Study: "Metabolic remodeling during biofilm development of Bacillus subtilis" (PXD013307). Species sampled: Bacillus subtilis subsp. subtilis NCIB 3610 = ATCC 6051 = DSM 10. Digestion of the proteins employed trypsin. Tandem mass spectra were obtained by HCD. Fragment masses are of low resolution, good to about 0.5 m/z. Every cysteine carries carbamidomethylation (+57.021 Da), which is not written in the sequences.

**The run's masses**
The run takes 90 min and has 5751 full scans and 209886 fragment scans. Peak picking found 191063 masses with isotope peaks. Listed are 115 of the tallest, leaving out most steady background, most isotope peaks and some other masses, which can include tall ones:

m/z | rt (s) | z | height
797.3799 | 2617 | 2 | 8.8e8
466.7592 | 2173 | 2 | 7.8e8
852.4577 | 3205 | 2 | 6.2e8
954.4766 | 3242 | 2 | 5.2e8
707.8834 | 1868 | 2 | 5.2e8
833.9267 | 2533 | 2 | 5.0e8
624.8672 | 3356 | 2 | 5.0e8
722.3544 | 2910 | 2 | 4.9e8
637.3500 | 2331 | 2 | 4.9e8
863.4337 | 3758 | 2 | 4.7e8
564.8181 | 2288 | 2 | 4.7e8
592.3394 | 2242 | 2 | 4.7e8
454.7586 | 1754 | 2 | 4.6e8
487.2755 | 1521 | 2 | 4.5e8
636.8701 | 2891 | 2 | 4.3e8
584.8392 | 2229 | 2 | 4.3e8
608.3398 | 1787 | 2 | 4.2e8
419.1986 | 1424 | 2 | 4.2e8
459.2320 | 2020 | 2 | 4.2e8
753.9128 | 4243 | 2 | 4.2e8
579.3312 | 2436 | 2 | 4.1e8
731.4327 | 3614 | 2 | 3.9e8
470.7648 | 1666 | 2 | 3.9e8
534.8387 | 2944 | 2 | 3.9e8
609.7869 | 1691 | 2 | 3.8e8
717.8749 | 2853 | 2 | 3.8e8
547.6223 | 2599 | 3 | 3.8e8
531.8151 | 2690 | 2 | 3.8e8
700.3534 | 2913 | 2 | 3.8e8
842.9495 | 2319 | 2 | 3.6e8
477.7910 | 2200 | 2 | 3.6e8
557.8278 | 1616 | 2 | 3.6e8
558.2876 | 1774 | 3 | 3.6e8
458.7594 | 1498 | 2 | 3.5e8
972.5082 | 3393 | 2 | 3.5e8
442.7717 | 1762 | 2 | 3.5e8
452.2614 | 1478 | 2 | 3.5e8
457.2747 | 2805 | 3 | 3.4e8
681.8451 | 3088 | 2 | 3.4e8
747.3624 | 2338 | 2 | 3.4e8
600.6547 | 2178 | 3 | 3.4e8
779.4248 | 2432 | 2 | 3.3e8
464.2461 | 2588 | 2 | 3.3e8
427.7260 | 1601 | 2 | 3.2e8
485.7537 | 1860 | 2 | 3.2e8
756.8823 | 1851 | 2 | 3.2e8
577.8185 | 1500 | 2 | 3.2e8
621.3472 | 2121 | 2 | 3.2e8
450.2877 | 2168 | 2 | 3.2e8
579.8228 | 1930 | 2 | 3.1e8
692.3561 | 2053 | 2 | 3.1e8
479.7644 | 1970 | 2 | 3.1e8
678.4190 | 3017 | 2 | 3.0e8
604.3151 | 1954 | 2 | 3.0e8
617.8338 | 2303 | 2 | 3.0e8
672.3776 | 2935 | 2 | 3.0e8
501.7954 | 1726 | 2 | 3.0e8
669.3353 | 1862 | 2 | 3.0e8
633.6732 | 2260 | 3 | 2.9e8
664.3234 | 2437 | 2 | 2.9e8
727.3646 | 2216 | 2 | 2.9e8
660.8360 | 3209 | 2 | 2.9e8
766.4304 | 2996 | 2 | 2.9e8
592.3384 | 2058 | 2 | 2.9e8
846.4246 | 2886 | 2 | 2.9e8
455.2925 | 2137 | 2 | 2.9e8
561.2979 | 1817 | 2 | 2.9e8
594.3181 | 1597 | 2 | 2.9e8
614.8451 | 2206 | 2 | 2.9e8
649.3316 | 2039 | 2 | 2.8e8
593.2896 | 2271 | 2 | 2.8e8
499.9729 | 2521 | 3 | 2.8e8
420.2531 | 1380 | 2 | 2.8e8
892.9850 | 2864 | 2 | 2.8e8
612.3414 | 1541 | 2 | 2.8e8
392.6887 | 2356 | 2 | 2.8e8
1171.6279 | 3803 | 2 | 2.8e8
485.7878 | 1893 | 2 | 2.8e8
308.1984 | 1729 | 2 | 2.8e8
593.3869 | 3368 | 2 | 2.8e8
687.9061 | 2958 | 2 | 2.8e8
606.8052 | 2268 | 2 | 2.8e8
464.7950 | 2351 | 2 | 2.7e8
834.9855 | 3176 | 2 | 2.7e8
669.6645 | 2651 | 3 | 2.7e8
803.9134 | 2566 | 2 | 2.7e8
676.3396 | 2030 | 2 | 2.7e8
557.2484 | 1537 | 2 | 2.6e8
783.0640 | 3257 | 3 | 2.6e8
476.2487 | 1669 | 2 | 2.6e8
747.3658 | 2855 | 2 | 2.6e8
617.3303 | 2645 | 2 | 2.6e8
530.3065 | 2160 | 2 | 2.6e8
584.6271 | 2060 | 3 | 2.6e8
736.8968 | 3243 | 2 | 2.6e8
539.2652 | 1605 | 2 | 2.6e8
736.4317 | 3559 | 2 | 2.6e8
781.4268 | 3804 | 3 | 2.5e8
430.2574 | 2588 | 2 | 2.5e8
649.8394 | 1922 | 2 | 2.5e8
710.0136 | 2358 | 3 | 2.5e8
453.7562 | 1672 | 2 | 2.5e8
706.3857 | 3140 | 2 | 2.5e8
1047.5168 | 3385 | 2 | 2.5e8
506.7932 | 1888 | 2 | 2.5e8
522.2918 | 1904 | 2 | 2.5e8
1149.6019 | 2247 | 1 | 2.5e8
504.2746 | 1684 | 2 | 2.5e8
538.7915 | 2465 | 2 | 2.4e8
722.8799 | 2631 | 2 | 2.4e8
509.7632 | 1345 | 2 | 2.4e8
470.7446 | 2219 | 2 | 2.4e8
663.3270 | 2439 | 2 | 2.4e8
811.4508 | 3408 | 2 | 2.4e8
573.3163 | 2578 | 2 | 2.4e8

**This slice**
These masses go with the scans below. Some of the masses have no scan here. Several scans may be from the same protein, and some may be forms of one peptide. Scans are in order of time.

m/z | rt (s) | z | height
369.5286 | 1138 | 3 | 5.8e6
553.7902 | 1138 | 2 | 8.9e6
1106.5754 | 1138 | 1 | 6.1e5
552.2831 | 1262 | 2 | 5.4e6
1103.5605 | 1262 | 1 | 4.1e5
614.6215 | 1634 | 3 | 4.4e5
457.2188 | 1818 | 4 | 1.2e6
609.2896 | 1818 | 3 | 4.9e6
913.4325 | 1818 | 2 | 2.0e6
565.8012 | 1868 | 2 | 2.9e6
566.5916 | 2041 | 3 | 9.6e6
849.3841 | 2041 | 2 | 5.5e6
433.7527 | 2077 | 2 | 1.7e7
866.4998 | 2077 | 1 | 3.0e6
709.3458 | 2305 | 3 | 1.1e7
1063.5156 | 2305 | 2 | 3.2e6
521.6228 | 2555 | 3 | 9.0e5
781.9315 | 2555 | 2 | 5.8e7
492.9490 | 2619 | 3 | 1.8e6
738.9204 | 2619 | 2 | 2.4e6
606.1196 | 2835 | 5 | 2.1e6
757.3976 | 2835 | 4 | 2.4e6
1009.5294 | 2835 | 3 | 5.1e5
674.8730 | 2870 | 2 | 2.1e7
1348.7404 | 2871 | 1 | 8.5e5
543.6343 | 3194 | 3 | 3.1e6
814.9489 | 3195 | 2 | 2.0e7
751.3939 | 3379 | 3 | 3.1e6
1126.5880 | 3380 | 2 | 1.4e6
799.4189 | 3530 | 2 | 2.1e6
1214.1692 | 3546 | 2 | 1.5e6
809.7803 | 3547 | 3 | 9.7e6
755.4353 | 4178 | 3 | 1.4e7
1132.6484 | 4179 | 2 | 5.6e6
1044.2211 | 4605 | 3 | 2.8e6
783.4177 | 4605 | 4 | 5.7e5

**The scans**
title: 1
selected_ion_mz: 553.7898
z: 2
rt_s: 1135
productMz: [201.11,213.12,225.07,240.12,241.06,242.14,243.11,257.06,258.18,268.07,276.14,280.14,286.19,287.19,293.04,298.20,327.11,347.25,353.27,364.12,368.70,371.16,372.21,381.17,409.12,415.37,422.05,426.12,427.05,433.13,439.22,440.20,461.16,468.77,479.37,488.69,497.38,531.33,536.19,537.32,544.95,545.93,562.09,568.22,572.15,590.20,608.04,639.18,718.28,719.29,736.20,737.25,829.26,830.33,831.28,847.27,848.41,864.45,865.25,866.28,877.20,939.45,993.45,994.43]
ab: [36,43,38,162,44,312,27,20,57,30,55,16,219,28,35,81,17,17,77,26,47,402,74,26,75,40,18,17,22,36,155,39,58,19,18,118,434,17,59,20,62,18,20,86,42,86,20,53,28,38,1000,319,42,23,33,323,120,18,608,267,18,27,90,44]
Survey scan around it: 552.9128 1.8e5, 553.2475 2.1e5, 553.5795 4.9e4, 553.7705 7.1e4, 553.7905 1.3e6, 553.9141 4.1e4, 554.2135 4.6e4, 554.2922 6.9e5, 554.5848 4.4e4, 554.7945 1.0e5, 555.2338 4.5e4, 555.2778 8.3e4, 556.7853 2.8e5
Suggested sequence: IKEPAEYEK
Reliability: 99%
Fragment assignments: 225.07 is b2-NH3, 242.14 is b2, 258.18 is y2-H2O, 276.14 is y2, 353.27 is b3-H2O, 368.70 is y6++, 371.16 is b3, 372.21 is b3 isotope, 433.13 is y7++, 439.22 is y3, 440.20 is y3 isotope, 488.69 is y8-H2O++ or y8-NH3++, 497.38 is y8++, 568.22 is y4, 639.18 is y5, 718.28 is y6-H2O, 719.29 is y6-NH3, 736.20 is y6, 737.25 is y6 isotope, 831.28 is b7, 865.25 is y7, 866.28 is y7 isotope, 993.45 is y8, 994.43 is y8 isotope

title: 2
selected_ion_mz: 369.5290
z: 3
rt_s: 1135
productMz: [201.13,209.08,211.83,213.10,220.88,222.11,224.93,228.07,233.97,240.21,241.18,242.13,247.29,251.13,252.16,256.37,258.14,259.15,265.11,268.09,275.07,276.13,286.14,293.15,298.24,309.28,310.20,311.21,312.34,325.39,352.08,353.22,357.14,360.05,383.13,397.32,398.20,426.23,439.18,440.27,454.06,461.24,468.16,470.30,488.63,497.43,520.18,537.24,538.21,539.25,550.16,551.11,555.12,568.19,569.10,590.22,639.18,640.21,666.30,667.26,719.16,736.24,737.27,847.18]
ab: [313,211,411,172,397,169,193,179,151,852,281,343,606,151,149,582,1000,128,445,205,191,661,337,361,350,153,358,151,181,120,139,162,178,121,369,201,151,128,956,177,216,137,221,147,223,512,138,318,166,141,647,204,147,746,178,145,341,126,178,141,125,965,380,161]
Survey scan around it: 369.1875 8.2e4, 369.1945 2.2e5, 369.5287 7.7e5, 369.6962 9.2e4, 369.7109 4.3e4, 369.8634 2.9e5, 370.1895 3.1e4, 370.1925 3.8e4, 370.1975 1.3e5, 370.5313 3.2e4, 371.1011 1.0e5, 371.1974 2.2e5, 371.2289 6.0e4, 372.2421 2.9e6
The same neutral mass as scan 1, in a different charge state and at about the same time. The peaks in common include that scan's b2, y2, y3, y4, y5, y6 and y8++.
Suggested sequence: IKEPAEYEK
Reliability: 99%
Fragment assignments: 242.13 is b2, 276.13 is y2, 439.18 is y3, 440.27 is y3 isotope, 468.16 is b4, 497.43 is y8++, 568.19 is y4, 569.10 is y4 isotope, 639.18 is y5, 640.21 is y5 isotope, 736.24 is y6, 737.27 is y6 isotope

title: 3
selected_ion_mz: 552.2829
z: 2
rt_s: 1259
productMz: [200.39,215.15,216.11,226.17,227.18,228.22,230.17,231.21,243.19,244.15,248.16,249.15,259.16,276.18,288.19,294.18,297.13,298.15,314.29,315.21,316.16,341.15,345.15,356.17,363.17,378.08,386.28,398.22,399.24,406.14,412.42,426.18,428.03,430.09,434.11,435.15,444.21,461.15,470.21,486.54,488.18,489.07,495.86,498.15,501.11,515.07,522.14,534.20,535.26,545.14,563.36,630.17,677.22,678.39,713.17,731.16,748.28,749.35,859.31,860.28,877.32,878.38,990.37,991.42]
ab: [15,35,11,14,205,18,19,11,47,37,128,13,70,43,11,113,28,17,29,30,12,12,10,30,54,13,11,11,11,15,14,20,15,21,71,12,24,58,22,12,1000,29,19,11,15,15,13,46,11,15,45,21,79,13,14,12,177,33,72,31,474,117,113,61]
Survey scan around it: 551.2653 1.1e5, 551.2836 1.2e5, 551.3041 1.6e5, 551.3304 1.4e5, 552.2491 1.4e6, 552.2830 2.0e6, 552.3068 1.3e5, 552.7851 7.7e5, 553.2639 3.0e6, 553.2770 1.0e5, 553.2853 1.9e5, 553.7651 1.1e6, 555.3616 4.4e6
Suggested sequence: ILEANEADTK
Reliability: 99%
Fragment assignments: 227.18 is b2, 248.16 is y2, 356.17 is b3, 363.17 is y3, 434.11 is y4, 435.15 is y4 isotope, 563.36 is y5, 677.22 is y6, 678.39 is y6 isotope, 748.28 is y7, 749.35 is y7 isotope, 859.31 is y8-H2O, 877.32 is y8, 878.38 is y8 isotope, 990.37 is y9, 991.42 is y9 isotope

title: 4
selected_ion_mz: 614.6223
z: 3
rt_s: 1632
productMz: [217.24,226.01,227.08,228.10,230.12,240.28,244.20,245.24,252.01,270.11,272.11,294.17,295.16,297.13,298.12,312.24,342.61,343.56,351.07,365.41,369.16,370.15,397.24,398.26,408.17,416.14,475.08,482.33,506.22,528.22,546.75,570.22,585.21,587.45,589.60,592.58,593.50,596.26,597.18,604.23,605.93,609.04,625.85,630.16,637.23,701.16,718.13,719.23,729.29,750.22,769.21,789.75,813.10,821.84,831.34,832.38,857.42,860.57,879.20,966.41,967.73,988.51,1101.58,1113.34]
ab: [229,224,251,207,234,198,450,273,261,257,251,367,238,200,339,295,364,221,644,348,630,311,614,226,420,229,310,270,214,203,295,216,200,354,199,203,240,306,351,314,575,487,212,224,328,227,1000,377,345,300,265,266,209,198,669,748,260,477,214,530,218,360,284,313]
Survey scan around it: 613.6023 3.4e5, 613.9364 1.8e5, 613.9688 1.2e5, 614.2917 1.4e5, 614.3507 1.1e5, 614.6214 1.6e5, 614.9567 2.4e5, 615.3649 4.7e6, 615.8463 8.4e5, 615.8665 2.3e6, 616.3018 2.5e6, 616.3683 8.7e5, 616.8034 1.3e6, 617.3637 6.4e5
Suggested sequence: KASM(+15.99)GTHFSELNDNFK
Reliability: 99%
Fragment assignments: 270.11 is b3-NH3, 294.17 is y2, 297.13 is b6++, 408.17 is y3, 416.14 is b4-H2O, 482.33 is b9++, 506.22 is y4-NH3, 546.75 is b10++, 625.85 is y10++, 637.23 is y5, 718.13 is b13++, 729.29 is b7, 750.22 is y6, 821.84 is y14++, 857.42 is y15++, 966.41 is y8, 1113.34 is y9

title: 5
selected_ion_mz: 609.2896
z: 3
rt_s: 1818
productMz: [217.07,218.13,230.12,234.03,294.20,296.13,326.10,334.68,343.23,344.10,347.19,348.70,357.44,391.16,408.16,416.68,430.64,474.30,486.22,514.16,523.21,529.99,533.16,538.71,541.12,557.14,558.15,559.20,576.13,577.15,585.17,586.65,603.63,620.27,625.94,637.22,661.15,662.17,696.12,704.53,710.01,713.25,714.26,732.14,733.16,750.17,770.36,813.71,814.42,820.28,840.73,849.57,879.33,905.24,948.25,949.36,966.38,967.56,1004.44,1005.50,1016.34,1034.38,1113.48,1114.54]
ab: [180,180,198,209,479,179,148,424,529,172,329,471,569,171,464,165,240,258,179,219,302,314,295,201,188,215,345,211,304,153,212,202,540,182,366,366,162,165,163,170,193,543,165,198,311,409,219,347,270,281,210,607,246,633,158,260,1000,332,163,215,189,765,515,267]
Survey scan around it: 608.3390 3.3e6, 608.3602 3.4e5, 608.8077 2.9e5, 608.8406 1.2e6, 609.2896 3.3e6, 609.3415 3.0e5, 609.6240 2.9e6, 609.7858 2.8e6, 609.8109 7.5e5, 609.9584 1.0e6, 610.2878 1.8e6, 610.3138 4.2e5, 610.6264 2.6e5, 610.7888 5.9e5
Compared with scan 4, this peptide measures about 16.00 Da lighter. Shared peaks include scan 4's y2, y3, y5, y6, y8, y9 and y10++. Moved by the same mass, divided by the ion's charge: scan 4's b7 to 713.25, b9++ to 474.30, b10++ to 538.71, b13++ to 710.01, y14++ to 813.71.
Suggested sequence: KASMGTHFSELNDNFK
Reliability: 99%
Fragment assignments: 294.20 is y2, 391.16 is y3-NH3, 408.16 is y3, 430.64 is b8++, 474.30 is b9++, 514.16 is y13+++, 523.21 is y4, 538.71 is b10++, 557.14 is y9++, 576.13 is b6, 577.15 is b6 isotope, 625.94 is y10++, 637.22 is y5, 710.01 is b13++, 713.25 is b7, 714.26 is b7 isotope, 750.17 is y6, 770.36 is y13++, 813.71 is y14++, 849.57 is y15++, 879.33 is y7, 949.36 is y8-NH3, 966.38 is y8, 967.56 is y8 isotope, 1113.48 is y9, 1114.54 is y9 isotope

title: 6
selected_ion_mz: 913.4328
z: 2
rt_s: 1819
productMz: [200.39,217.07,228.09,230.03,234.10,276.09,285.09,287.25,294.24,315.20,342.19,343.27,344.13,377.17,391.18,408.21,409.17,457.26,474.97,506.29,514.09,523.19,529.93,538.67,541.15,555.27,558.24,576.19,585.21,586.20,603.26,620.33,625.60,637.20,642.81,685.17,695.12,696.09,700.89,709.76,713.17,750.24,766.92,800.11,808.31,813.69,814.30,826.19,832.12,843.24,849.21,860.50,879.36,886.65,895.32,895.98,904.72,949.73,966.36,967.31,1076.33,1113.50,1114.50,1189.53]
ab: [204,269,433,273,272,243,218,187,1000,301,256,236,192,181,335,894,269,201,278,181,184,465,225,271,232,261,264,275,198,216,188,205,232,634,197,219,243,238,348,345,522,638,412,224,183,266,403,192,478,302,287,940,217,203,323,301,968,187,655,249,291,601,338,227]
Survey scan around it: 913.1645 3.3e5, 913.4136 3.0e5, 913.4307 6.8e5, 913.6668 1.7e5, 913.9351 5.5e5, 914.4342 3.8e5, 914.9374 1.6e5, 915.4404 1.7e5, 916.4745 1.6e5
Same neutral mass as scan 5, at another charge and at about the same time. Recurring here: that scan's y3, y4, y5, y6, y7, y8, y9 and y15++.
Suggested sequence: KASMGTHFSELNDNFK
Reliability: 99%
Fragment assignments: 276.09 is y2-H2O, 287.25 is b3, 294.24 is y2, 408.21 is y3, 409.17 is y3 isotope, 457.26 is b5-H2O, 523.19 is y4, 558.24 is b6-H2O, 576.19 is b6, 637.20 is y5, 685.17 is a7, 695.12 is b7-H2O, 709.76 is b13++, 713.17 is b7, 750.24 is y6, 766.92 is b14++, 814.30 is y14++, 849.21 is y15++, 860.50 is b8, 879.36 is y7, 904.72 is precursor-H2O++, 966.36 is y8, 967.31 is y8 isotope, 1076.33 is b10, 1113.50 is y9, 1114.50 is y9 isotope, 1189.53 is b11

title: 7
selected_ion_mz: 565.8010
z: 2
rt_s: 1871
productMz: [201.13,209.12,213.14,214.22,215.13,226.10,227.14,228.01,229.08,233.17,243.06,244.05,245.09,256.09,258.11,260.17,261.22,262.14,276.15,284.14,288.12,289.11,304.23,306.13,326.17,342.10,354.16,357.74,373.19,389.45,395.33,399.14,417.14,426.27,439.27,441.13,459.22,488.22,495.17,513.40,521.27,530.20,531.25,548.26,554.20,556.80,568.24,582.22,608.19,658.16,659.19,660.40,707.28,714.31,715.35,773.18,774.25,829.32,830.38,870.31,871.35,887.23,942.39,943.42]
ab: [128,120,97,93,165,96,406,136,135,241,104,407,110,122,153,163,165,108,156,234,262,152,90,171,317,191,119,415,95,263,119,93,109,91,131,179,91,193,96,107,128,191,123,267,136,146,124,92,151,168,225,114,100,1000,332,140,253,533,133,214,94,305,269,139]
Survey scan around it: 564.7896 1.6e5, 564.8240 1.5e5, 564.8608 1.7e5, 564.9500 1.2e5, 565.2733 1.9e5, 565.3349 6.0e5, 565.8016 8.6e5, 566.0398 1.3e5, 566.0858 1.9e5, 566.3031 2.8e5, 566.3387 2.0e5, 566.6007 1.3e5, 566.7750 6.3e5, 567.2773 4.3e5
Suggested sequence: STIDPEVIEK
Reliability: 99%
Fragment assignments: 258.11 is y2-H2O, 276.15 is y2, 284.14 is b3-H2O, 357.74 is y6++, 399.14 is b4-H2O, 417.14 is b4, 488.22 is y4, 556.80 is precursor-H2O++, 714.31 is y6, 715.35 is y6 isotope, 829.32 is y7, 830.38 is y7 isotope, 942.39 is y8, 943.42 is y8 isotope

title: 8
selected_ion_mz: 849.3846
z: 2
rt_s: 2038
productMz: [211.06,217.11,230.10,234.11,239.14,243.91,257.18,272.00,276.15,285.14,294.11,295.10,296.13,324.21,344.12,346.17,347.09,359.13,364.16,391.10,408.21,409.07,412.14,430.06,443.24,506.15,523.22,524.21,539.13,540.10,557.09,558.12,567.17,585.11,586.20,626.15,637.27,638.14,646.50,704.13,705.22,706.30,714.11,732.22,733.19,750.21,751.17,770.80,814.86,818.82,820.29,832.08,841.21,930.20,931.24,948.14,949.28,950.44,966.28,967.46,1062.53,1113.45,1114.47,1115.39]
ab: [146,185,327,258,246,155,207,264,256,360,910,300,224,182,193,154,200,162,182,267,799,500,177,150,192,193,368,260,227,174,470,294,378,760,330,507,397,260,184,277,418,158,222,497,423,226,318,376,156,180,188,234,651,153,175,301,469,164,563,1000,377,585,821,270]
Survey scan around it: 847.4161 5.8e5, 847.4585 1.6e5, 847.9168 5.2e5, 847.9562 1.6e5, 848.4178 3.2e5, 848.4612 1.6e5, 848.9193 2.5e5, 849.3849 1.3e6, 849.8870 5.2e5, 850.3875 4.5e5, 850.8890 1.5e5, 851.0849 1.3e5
Relative to scan 5, this peptide measures about 128.09 Da lighter. Recurring here: that scan's y2, y3, y4, y5, y6, y8, y9 and y13++. Moved by the same mass: scan 5's b7 to 585.11 (b6 here).
Suggested sequence: ASMGTHFSELNDNFK
Reliability: 99%
Fragment assignments: 272.00 is b3-H2O, 276.15 is y2-H2O, 294.11 is y2, 347.09 is b4, 391.10 is y3-NH3, 408.21 is y3, 430.06 is b5-H2O, 506.15 is y4-NH3, 523.22 is y4, 567.17 is b6-H2O, 585.11 is b6, 586.20 is b6 isotope, 637.27 is y5, 705.22 is y12++, 732.22 is b7, 750.21 is y6, 770.80 is y13++, 966.28 is y8, 1113.45 is y9

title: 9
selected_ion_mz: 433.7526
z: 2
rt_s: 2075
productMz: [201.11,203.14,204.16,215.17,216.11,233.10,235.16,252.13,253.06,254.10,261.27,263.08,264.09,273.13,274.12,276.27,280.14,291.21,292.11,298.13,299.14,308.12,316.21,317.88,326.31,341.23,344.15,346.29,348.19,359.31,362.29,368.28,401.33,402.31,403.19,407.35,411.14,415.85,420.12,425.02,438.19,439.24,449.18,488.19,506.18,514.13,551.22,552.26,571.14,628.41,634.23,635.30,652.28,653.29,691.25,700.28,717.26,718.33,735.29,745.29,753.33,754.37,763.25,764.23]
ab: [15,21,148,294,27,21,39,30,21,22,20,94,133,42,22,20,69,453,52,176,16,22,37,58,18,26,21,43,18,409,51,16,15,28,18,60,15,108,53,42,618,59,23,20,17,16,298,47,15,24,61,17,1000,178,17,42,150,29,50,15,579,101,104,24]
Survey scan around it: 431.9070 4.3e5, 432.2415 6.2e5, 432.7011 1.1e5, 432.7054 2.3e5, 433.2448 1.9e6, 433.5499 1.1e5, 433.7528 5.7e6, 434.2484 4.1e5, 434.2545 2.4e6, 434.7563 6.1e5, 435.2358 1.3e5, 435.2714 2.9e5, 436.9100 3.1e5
Suggested sequence: LTTLFSGK
Reliability: 99%
Fragment assignments: 204.16 is y2, 215.17 is b2, 273.13 is y3-H2O, 291.21 is y3, 298.13 is b3-H2O, 316.21 is b3, 420.12 is y4-H2O, 438.19 is y4, 439.24 is y4 isotope, 551.22 is y5, 552.26 is y5 isotope, 634.23 is y6-H2O, 652.28 is y6, 653.29 is y6 isotope, 735.29 is y7-H2O, 753.33 is y7, 754.37 is y7 isotope

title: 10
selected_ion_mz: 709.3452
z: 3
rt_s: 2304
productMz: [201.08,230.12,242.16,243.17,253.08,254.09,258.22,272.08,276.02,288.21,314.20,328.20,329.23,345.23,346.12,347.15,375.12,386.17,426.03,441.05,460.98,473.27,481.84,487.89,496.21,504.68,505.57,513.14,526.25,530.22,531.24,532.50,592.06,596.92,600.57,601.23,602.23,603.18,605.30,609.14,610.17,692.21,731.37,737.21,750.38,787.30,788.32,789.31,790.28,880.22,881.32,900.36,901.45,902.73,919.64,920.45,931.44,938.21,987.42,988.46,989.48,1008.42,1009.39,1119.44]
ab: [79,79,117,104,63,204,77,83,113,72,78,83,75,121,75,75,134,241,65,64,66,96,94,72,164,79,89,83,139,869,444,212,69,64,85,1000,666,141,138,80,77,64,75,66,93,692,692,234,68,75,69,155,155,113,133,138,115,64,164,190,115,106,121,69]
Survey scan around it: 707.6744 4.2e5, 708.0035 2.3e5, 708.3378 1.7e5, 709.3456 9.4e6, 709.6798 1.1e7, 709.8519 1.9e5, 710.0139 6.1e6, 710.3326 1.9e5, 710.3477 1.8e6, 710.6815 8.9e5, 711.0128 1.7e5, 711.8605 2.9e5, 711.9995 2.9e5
Suggested sequence: ASLQNNHDQMSLWAGQGIR
Reliability: 99%
Fragment assignments: 254.09 is b3-H2O, 272.08 is b3, 288.21 is y2, 328.20 is y3-NH3, 345.23 is y3, 473.27 is y4, 504.68 is b9++, 513.14 is y5-NH3, 530.22 is y5, 601.23 is y6, 787.30 is y7, 880.22 is b8, 900.36 is y8, 987.42 is y9, 1008.42 is b9

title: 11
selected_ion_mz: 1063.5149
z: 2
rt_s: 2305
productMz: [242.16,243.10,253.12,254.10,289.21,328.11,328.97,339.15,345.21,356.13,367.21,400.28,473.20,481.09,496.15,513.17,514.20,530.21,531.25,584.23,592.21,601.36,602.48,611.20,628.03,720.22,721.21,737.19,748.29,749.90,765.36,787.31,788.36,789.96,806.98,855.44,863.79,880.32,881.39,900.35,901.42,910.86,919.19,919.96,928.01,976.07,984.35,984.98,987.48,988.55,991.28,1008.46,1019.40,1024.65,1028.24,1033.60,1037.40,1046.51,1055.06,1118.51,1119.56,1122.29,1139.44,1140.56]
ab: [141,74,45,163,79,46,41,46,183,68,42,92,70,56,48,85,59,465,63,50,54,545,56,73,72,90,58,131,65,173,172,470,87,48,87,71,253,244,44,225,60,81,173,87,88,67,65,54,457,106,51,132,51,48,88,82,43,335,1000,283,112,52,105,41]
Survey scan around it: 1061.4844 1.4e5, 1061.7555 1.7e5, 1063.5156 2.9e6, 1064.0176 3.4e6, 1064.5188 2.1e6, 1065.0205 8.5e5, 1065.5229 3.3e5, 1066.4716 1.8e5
Same neutral mass as scan 10, at another charge and at about the same time. Recurring here: that scan's b9, y3, y4, y5, y6, y7, y8 and y9.
Suggested sequence: ASLQNNHDQMSLWAGQGIR
Reliability: 99%
Fragment assignments: 254.10 is b3-H2O, 328.11 is y3-NH3, 345.21 is y3, 400.28 is b4, 473.20 is y4, 496.15 is b5-H2O, 513.17 is y5-NH3, 514.20 is b5, 530.21 is y5, 531.25 is y5 isotope, 584.23 is y6-NH3, 601.36 is y6, 602.48 is y6 isotope, 611.20 is b6-NH3, 748.29 is b7-NH3, 749.90 is y13++, 765.36 is b7, 787.31 is y7, 788.36 is y7 isotope, 806.98 is y14++, 863.79 is y15++, 880.32 is b8, 881.39 is b8 isotope, 900.35 is y8, 901.42 is y8 isotope, 928.01 is y16++, 987.48 is y9, 988.55 is y9 isotope, 991.28 is b9-NH3, 1008.46 is b9, 1028.24 is y18++, 1118.51 is y10, 1119.56 is y10 isotope, 1139.44 is b10, 1140.56 is b10 isotope

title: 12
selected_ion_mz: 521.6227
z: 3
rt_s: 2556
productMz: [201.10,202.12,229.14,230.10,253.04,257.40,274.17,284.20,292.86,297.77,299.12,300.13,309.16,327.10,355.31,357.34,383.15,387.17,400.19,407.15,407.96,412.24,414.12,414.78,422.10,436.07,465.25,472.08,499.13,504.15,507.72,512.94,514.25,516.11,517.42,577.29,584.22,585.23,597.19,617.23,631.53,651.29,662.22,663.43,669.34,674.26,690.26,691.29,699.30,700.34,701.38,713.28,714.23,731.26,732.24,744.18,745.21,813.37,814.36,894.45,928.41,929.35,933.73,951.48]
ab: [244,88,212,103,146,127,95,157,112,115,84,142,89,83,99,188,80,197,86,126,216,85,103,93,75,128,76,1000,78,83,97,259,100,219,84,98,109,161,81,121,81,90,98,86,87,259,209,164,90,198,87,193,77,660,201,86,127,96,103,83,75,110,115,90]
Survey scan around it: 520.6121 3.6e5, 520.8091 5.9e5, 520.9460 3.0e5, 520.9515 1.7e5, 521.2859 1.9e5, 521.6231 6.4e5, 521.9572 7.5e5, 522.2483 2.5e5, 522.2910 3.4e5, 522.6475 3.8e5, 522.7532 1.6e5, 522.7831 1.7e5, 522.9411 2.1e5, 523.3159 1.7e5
Suggested sequence: IGIVGATGYGGTELVR
Reliability: 99%
Fragment assignments: 274.17 is y2, 383.15 is b4, 387.17 is y3, 422.10 is b5-H2O, 499.13 is y4-NH3, 516.11 is y4, 584.22 is a7, 617.23 is y5, 651.29 is b8-H2O, 669.34 is b8, 674.26 is y6, 713.28 is y7-H2O, 731.26 is y7, 732.24 is y7 isotope, 814.36 is b9-H2O, 894.45 is y8, 928.41 is b11-H2O

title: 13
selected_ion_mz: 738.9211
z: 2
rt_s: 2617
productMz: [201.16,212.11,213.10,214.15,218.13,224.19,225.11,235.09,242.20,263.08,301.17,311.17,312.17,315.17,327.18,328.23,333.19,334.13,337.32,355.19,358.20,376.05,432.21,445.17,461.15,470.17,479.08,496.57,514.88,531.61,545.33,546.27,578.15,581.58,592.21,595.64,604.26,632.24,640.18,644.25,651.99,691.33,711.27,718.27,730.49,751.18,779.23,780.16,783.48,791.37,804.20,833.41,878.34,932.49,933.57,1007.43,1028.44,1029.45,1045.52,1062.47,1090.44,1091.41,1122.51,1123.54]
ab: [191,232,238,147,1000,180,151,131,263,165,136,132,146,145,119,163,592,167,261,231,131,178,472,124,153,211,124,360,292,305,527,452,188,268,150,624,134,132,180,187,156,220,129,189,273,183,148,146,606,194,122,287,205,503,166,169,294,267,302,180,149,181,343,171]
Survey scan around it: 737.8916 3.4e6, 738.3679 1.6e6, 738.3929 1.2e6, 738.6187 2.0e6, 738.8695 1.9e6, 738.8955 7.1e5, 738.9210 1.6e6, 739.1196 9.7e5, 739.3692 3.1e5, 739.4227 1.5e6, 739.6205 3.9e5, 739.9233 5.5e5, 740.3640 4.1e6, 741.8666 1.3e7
Suggested sequence: KLLDESFVIVDAK
Reliability: 99%
Fragment assignments: 218.13 is y2, 224.19 is b2-H2O, 242.20 is b2, 315.17 is y3-H2O, 327.18 is a3, 333.19 is y3, 337.32 is b3-H2O, 355.19 is b3, 432.21 is y4, 470.17 is b4, 545.33 is y5, 644.25 is y6, 791.37 is y7, 833.41 is b7, 878.34 is y8, 932.49 is b8, 933.57 is b8 isotope, 1007.43 is y9, 1028.44 is b9-NH3, 1045.52 is b9, 1122.51 is y10, 1123.54 is y10 isotope

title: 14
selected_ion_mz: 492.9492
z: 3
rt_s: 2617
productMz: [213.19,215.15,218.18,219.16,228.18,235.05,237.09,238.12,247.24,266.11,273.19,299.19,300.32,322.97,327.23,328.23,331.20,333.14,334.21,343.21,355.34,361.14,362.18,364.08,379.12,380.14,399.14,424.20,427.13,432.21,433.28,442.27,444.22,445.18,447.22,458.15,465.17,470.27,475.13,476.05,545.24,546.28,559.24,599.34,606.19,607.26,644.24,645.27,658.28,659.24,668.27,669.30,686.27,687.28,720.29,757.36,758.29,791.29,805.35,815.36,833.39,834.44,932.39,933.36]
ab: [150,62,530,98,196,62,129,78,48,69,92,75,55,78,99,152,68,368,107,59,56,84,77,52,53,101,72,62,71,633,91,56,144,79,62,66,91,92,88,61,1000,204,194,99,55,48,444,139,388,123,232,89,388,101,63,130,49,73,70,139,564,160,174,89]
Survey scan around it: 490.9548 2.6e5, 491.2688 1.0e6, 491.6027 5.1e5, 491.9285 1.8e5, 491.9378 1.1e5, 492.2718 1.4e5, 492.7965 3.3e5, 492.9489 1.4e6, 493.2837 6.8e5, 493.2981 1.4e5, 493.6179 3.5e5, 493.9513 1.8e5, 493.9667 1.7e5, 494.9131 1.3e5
The same neutral mass as scan 13, at another charge and at about the same time. Shared peaks include that scan's b7, b8, y2, y3, y4, y5, y6 and y7.
Suggested sequence: KLLDESFVIVDAK
Reliability: 99%
Fragment assignments: 218.18 is y2, 273.19 is y5++, 327.23 is a3, 333.14 is y3, 355.34 is b3, 432.21 is y4, 433.28 is y4 isotope, 442.27 is a4, 470.27 is b4, 545.24 is y5, 546.28 is y5 isotope, 599.34 is b5, 644.24 is y6, 645.27 is y6 isotope, 668.27 is b6-H2O, 669.30 is b6-H2O isotope, 686.27 is b6, 687.28 is b6 isotope, 791.29 is y7, 815.36 is b7-H2O, 833.39 is b7, 834.44 is b7 isotope, 932.39 is b8, 933.36 is b8 isotope

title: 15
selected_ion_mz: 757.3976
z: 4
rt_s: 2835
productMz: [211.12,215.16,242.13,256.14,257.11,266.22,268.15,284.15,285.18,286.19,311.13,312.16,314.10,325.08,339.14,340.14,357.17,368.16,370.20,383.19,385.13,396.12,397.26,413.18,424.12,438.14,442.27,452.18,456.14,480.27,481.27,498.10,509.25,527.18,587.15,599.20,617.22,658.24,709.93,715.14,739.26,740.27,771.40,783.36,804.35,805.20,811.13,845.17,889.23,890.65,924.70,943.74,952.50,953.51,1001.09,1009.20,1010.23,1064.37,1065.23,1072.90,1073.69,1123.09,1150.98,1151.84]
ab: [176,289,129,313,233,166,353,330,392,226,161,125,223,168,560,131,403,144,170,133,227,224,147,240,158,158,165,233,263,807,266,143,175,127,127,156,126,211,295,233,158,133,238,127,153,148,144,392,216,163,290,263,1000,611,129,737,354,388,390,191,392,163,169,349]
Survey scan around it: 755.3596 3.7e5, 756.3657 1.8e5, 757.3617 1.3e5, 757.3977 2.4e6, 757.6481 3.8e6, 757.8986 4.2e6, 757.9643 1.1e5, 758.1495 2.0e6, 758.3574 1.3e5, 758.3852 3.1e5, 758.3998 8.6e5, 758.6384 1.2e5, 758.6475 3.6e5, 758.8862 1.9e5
Suggested sequence: AALTLGAQGVQIGSAFLICHESNAHPVHK
Reliability: 99%
Fragment assignments: 256.14 is b3, 284.15 is y2, 339.14 is b4-H2O, 357.17 is b4, 383.19 is y3, 480.27 is y4, 481.27 is y4 isotope, 509.25 is b6-H2O, 527.18 is b6, 617.22 is y5, 658.24 is y11++, 771.40 is y13++, 783.36 is b9, 845.17 is y14++, 952.50 is y17++, 1009.20 is y18++, 1072.90 is y19++, 1150.98 is y21++

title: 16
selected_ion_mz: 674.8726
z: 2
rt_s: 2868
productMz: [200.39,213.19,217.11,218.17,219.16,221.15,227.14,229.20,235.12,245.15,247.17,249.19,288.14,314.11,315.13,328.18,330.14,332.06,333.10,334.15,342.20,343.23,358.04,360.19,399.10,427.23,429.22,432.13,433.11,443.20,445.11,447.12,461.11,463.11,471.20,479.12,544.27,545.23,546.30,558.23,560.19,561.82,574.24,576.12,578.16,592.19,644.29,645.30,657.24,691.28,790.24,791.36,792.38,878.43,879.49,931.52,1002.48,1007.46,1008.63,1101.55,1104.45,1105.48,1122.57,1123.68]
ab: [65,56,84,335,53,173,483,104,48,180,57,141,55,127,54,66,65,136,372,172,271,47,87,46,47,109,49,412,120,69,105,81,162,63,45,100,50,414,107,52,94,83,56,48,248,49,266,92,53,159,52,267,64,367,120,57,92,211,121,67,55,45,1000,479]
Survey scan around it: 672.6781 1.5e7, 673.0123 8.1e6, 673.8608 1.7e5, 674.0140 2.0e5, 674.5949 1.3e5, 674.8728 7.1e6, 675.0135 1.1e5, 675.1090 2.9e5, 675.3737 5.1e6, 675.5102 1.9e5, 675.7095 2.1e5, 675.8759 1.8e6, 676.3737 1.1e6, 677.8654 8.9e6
Compared with scan 14, the neutral mass is about 128.10 Da lighter. Shared peaks include scan 14's y2, y3, y4, y5, y6 and y7. Shifted by that mass: scan 14's b3 to 227.14 (b2 here), b4 to 342.20 (b3 here), b5 to 471.20 (b4 here), b6 to 558.23 (b5 here).
Suggested sequence: LLDESFVIVDAK
Reliability: 99%
Fragment assignments: 218.17 is y2, 227.14 is b2, 314.11 is a3, 333.10 is y3, 342.20 is b3, 432.13 is y4, 433.11 is y4 isotope, 443.20 is a4, 471.20 is b4, 545.23 is y5, 546.30 is y5 isotope, 558.23 is b5, 561.82 is y10++, 644.29 is y6, 645.30 is y6 isotope, 791.36 is y7, 792.38 is y7 isotope, 878.43 is y8, 879.49 is y8 isotope, 1007.46 is y9, 1008.63 is y9 isotope, 1104.45 is y10-H2O, 1122.57 is y10, 1123.68 is y10 isotope

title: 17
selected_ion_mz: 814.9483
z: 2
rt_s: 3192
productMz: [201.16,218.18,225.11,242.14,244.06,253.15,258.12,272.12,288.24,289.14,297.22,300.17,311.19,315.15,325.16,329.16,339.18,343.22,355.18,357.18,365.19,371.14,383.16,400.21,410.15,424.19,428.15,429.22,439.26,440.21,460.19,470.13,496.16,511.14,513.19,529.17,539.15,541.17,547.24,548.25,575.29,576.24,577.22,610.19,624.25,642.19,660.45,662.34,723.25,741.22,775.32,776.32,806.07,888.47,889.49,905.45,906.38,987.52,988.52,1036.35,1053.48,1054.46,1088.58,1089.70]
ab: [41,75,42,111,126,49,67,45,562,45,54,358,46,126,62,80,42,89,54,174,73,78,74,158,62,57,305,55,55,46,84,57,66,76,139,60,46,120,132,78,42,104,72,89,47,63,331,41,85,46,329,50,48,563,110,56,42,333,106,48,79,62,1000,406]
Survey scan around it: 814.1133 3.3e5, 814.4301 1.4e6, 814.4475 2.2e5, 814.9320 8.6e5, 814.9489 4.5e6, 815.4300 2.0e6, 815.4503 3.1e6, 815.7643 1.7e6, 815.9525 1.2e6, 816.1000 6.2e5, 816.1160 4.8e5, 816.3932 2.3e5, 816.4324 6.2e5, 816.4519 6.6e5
Suggested sequence: LADAGITVIDLSGDLR
Reliability: 99%
Fragment assignments: 272.12 is a3, 288.24 is y2, 300.17 is b3, 343.22 is a4, 371.14 is b4, 400.21 is a5, 410.15 is b5-H2O, 428.15 is b5, 429.22 is b5 isotope, 460.19 is y4, 513.19 is a6, 529.17 is y5-H2O, 541.17 is b6, 547.24 is y5, 624.25 is b7-H2O, 660.45 is y6, 723.25 is y14++ or b8-H2O, 775.32 is y7, 776.32 is y7 isotope, 806.07 is precursor-H2O++, 888.47 is y8, 889.49 is y8 isotope, 987.52 is y9, 988.52 is y9 isotope, 1088.58 is y10, 1089.70 is y10 isotope

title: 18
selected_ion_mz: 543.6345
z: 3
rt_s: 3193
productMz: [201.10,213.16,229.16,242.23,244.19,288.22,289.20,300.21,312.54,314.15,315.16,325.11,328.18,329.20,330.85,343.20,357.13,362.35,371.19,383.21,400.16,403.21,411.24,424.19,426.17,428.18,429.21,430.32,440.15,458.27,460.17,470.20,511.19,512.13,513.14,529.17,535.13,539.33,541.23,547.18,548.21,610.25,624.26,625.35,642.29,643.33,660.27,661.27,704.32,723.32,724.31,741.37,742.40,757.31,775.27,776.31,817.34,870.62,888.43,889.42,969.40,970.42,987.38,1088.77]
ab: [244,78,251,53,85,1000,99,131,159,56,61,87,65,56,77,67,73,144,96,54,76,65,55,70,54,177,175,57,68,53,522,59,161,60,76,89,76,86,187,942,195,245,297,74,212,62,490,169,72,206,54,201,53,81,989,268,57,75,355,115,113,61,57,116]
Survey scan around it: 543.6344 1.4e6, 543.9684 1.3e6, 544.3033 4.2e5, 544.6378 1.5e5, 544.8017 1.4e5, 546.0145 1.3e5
Same neutral mass as scan 17, at another charge and at about the same time. Shared peaks include that scan's b6, y2, y4, y5, y6, y7, y8 and y9.
Suggested sequence: LADAGITVIDLSGDLR
Reliability: 99%
Fragment assignments: 288.22 is y2, 300.21 is b3, 362.35 is b8-H2O++, 371.19 is b4, 400.16 is a5, 403.21 is y3, 428.18 is b5, 460.17 is y4, 529.17 is y5-H2O, 541.23 is b6, 547.18 is y5, 548.21 is y5 isotope, 624.26 is b7-H2O, 625.35 is b7-H2O isotope, 642.29 is b7, 660.27 is y6, 661.27 is y6 isotope, 723.32 is b8-H2O or y14++, 741.37 is b8, 742.40 is b8 isotope, 757.31 is y7-H2O, 775.27 is y7, 776.31 is y7 isotope, 888.43 is y8, 889.42 is y8 isotope, 969.40 is b10, 970.42 is b10 isotope, 987.38 is y9

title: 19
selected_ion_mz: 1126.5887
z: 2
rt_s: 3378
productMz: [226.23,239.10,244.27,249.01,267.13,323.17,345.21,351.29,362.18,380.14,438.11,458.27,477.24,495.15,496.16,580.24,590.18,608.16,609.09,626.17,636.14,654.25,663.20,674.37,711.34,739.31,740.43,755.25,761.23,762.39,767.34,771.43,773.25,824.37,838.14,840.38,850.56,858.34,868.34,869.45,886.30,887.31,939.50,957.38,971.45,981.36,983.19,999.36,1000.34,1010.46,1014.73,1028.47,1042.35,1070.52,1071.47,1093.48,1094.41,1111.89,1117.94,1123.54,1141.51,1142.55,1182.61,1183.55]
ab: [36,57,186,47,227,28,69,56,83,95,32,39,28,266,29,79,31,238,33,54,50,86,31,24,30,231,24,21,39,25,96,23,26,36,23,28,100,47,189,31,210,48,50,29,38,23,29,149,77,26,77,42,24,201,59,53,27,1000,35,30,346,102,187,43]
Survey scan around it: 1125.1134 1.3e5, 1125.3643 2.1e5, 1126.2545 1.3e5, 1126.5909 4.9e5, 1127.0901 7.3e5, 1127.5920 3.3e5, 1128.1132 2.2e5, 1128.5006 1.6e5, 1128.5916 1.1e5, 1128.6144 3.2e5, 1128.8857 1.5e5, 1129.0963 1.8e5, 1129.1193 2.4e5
Suggested sequence: HEIDIMFLAAPPGVSSELTPK
Reliability: 99%
Fragment assignments: 239.10 is a2, 244.27 is y2, 249.01 is b2-H2O, 267.13 is b2, 345.21 is y3, 362.18 is b3-H2O, 380.14 is b3, 458.27 is y4, 477.24 is b4-H2O, 495.15 is b4, 496.16 is b4 isotope, 580.24 is a5, 590.18 is b5-H2O, 608.16 is b5, 609.09 is b5 isotope, 674.37 is y6, 711.34 is a6, 739.31 is b6, 740.43 is b6 isotope, 761.23 is y7, 858.34 is a7, 868.34 is b7-H2O, 869.45 is b7-H2O isotope, 886.30 is b7, 887.31 is b7 isotope, 971.45 is a8, 999.36 is b8, 1000.34 is b8 isotope, 1070.52 is b9, 1071.47 is b9 isotope, 1093.48 is y11-H2O, 1094.41 is y11-H2O isotope, 1123.54 is b10-H2O, 1141.51 is b10, 1142.55 is b10 isotope, 1182.61 is y12, 1183.55 is y12 isotope

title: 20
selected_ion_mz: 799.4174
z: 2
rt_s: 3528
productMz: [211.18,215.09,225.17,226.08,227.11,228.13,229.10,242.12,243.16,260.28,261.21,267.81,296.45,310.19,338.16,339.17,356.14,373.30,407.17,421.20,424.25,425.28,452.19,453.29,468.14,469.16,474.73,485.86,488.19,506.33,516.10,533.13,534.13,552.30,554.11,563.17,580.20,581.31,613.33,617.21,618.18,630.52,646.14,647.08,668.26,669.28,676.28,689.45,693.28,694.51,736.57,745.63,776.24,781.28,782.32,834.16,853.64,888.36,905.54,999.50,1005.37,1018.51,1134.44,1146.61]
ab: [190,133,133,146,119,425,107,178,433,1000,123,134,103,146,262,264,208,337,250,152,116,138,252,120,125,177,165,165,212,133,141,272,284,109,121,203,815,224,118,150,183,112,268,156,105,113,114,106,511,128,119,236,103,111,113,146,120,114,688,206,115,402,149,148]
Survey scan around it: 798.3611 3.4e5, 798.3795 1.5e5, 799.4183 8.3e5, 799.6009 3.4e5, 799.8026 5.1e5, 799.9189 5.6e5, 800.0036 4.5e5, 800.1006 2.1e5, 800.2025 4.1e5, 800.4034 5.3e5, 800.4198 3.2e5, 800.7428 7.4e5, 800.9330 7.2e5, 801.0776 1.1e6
Suggested sequence: (-17.03)-QLLNQLCQEDIKI
Reliability: 99%
Fragment assignments: 225.17 is b2, 242.12 is y2-H2O, 243.16 is y2-NH3, 260.28 is y2, 310.19 is a3, 338.16 is b3, 356.14 is y3-NH3, 373.30 is y3, 424.25 is a4, 452.19 is b4, 488.19 is y4, 552.30 is a5, 563.17 is b5-NH3, 580.20 is b5, 581.31 is b5 isotope, 617.21 is y5, 676.28 is b6-NH3, 693.28 is b6, 888.36 is y7-NH3, 905.54 is y7, 1018.51 is y8, 1146.61 is y9

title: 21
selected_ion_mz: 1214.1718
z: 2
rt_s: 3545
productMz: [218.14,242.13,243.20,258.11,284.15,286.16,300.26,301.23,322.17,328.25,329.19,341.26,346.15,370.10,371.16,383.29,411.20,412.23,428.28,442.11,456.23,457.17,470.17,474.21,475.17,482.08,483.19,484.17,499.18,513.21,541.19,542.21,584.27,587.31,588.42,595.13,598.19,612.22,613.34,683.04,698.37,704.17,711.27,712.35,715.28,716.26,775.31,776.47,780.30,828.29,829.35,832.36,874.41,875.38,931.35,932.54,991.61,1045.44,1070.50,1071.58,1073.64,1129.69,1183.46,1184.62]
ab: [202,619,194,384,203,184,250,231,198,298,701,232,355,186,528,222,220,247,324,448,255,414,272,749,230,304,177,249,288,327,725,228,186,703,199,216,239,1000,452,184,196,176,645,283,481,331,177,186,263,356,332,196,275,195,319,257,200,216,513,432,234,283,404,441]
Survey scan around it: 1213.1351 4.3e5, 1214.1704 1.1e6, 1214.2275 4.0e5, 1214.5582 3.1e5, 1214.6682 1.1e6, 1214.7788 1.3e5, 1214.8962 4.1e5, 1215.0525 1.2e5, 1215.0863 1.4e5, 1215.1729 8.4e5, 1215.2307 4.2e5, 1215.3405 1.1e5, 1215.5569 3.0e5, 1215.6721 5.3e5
Suggested sequence: AVIQEAVYGLAELNQLQIQQAK
Reliability: 99%
Fragment assignments: 218.14 is y2, 284.15 is b3, 346.15 is y3, 412.23 is b4, 456.23 is y4-H2O, 474.21 is y4, 475.17 is y4 isotope, 513.21 is a5, 541.19 is b5, 542.21 is b5 isotope, 584.27 is a6, 587.31 is y5, 588.42 is y5 isotope, 595.13 is b6-NH3, 612.22 is b6, 613.34 is b6 isotope, 698.37 is y6-NH3, 711.27 is b7, 712.35 is b7 isotope, 715.28 is y6, 828.29 is y7, 874.41 is b8, 875.38 is b8 isotope, 931.35 is b9, 1070.50 is y9, 1071.58 is y9 isotope, 1183.46 is y10

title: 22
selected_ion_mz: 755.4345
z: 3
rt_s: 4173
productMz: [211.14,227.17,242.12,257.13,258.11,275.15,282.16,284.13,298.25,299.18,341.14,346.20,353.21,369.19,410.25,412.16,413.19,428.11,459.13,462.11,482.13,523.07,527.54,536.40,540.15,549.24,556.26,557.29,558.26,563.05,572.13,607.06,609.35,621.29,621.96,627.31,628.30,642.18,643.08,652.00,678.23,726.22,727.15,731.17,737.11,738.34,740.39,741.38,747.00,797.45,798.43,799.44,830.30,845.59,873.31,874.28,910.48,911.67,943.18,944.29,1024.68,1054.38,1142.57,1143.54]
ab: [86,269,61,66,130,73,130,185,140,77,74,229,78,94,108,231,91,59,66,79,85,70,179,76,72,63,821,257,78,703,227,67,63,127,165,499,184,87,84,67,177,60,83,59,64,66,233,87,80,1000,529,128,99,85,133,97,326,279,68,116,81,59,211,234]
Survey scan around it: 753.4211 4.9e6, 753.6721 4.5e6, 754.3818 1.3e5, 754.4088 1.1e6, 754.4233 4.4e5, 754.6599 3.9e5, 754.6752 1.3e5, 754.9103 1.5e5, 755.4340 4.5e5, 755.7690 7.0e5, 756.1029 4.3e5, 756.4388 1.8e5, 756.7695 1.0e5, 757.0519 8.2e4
Suggested sequence: LIANPGCFPTAVLLGLAPLAQK
Reliability: 99%
Fragment assignments: 227.17 is b2, 257.13 is y2-H2O, 258.11 is y2-NH3, 275.15 is y2, 298.25 is b3, 346.20 is y3, 412.16 is b4, 413.19 is b4 isotope, 459.13 is y4, 549.24 is b6-NH3, 556.26 is y5, 557.29 is y5 isotope, 563.05 is b11-H2O++, 572.13 is b11++, 609.35 is y6-H2O, 621.29 is b12++, 627.31 is y6, 628.30 is y6 isotope, 678.23 is b13++, 726.22 is b7, 740.39 is y7, 741.38 is y7 isotope, 797.45 is y8, 798.43 is y8 isotope, 873.31 is b8, 910.48 is y9, 1054.38 is b10-NH3, 1142.57 is b11

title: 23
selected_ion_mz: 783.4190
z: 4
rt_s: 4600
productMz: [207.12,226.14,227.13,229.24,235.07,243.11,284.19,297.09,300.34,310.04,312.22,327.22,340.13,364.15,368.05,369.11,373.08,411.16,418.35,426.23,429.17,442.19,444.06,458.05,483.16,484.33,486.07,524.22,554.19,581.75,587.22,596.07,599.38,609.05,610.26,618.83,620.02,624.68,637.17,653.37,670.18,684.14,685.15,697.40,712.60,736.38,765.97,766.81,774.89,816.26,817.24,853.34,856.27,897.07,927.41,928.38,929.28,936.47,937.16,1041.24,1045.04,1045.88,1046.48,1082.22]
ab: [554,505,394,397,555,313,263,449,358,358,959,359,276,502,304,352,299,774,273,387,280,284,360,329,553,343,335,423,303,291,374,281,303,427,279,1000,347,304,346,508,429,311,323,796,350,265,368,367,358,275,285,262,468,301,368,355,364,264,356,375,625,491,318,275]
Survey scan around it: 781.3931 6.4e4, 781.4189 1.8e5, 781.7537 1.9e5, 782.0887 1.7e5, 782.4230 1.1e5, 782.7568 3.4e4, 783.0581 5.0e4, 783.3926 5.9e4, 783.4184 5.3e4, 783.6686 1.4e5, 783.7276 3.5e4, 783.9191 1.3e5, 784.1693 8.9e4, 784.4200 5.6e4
Suggested sequence: GESAVGLMALIPQAADALSVPVIAAGGMIDHR
Reliability: 90%
Fragment assignments: 312.22 is y2, 373.08 is b8++, 429.17 is y8++, 444.06 is b5, 816.26 is b9, 856.27 is y8, 897.07 is y18++, 927.41 is y9, 1045.04 is y21++, 1046.48 is b22++

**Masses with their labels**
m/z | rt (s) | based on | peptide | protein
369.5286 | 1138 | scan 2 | IKEPAEYEK | argC
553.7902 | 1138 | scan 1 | IKEPAEYEK | argC
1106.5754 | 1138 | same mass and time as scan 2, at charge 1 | IKEPAEYEK | argC
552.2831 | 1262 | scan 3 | ILEANEADTK | yrpB
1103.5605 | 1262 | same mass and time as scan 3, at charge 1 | ILEANEADTK | yrpB
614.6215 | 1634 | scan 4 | KASM(+15.99)GTHFSELNDNFK | argC
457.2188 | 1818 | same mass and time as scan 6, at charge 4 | KASMGTHFSELNDNFK | argC
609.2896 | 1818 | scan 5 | KASMGTHFSELNDNFK | argC
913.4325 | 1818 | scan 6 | KASMGTHFSELNDNFK | argC
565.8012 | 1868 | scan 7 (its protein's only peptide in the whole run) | STIDPEVIEK | yezD (rests on one peptide)
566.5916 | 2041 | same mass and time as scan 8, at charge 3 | ASMGTHFSELNDNFK | argC
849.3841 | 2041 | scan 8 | ASMGTHFSELNDNFK | argC
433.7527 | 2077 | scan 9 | LTTLFSGK | yrpB
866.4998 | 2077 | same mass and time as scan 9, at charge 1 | LTTLFSGK | yrpB
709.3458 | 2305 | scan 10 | ASLQNNHDQMSLWAGQGIR | yrpB
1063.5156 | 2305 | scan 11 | ASLQNNHDQMSLWAGQGIR | yrpB
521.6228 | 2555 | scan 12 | IGIVGATGYGGTELVR | argC
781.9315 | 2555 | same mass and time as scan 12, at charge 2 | IGIVGATGYGGTELVR | argC
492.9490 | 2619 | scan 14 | KLLDESFVIVDAK | argC
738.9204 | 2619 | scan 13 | KLLDESFVIVDAK | argC
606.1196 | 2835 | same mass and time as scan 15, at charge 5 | AALTLGAQGVQIGSAFLICHESNAHPVHK | yrpB
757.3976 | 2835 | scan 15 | AALTLGAQGVQIGSAFLICHESNAHPVHK | yrpB
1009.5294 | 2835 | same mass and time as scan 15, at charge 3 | AALTLGAQGVQIGSAFLICHESNAHPVHK | yrpB
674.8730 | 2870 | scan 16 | LLDESFVIVDAK | argC
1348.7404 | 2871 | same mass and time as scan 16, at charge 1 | LLDESFVIVDAK | argC
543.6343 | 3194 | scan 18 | LADAGITVIDLSGDLR | argC
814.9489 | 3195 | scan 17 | LADAGITVIDLSGDLR | argC
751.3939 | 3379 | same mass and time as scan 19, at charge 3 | HEIDIMFLAAPPGVSSELTPK | argC
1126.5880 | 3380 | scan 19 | HEIDIMFLAAPPGVSSELTPK | argC
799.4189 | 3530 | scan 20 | (-17.03)-QLLNQLCQEDIKI | yrpB
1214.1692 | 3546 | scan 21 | AVIQEAVYGLAELNQLQIQQAK | argC
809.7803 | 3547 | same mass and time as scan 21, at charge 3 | AVIQEAVYGLAELNQLQIQQAK | argC
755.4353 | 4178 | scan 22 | LIANPGCFPTAVLLGLAPLAQK | argC
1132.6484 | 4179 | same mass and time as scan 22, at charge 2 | LIANPGCFPTAVLLGLAPLAQK | argC
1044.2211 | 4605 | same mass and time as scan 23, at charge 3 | GESAVGLMALIPQAADALSVPVIAAGGMIDHR | yrpB
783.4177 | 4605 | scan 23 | GESAVGLMALIPQAADALSVPVIAAGGMIDHR | yrpB

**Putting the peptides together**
- Scans 1, 2, 4, 5, 6, 8, 12, 13, 14, 16, 17, 18, 19, 21 and 22: 10 peptides of N-acetyl-gamma-glutamyl-phosphate reductase (argC, P23715). These scans cover residues 3-18, 66-111, 121-177 and 186-201 of its 345 residues.
- Scans 3, 9, 10, 11, 15, 20 and 23: 6 peptides of Probable nitronate monooxygenase (yrpB, O05413). These scans cover residues 187-218, 222-250, 253-270, 307-325 and 335-347 of its 347 residues.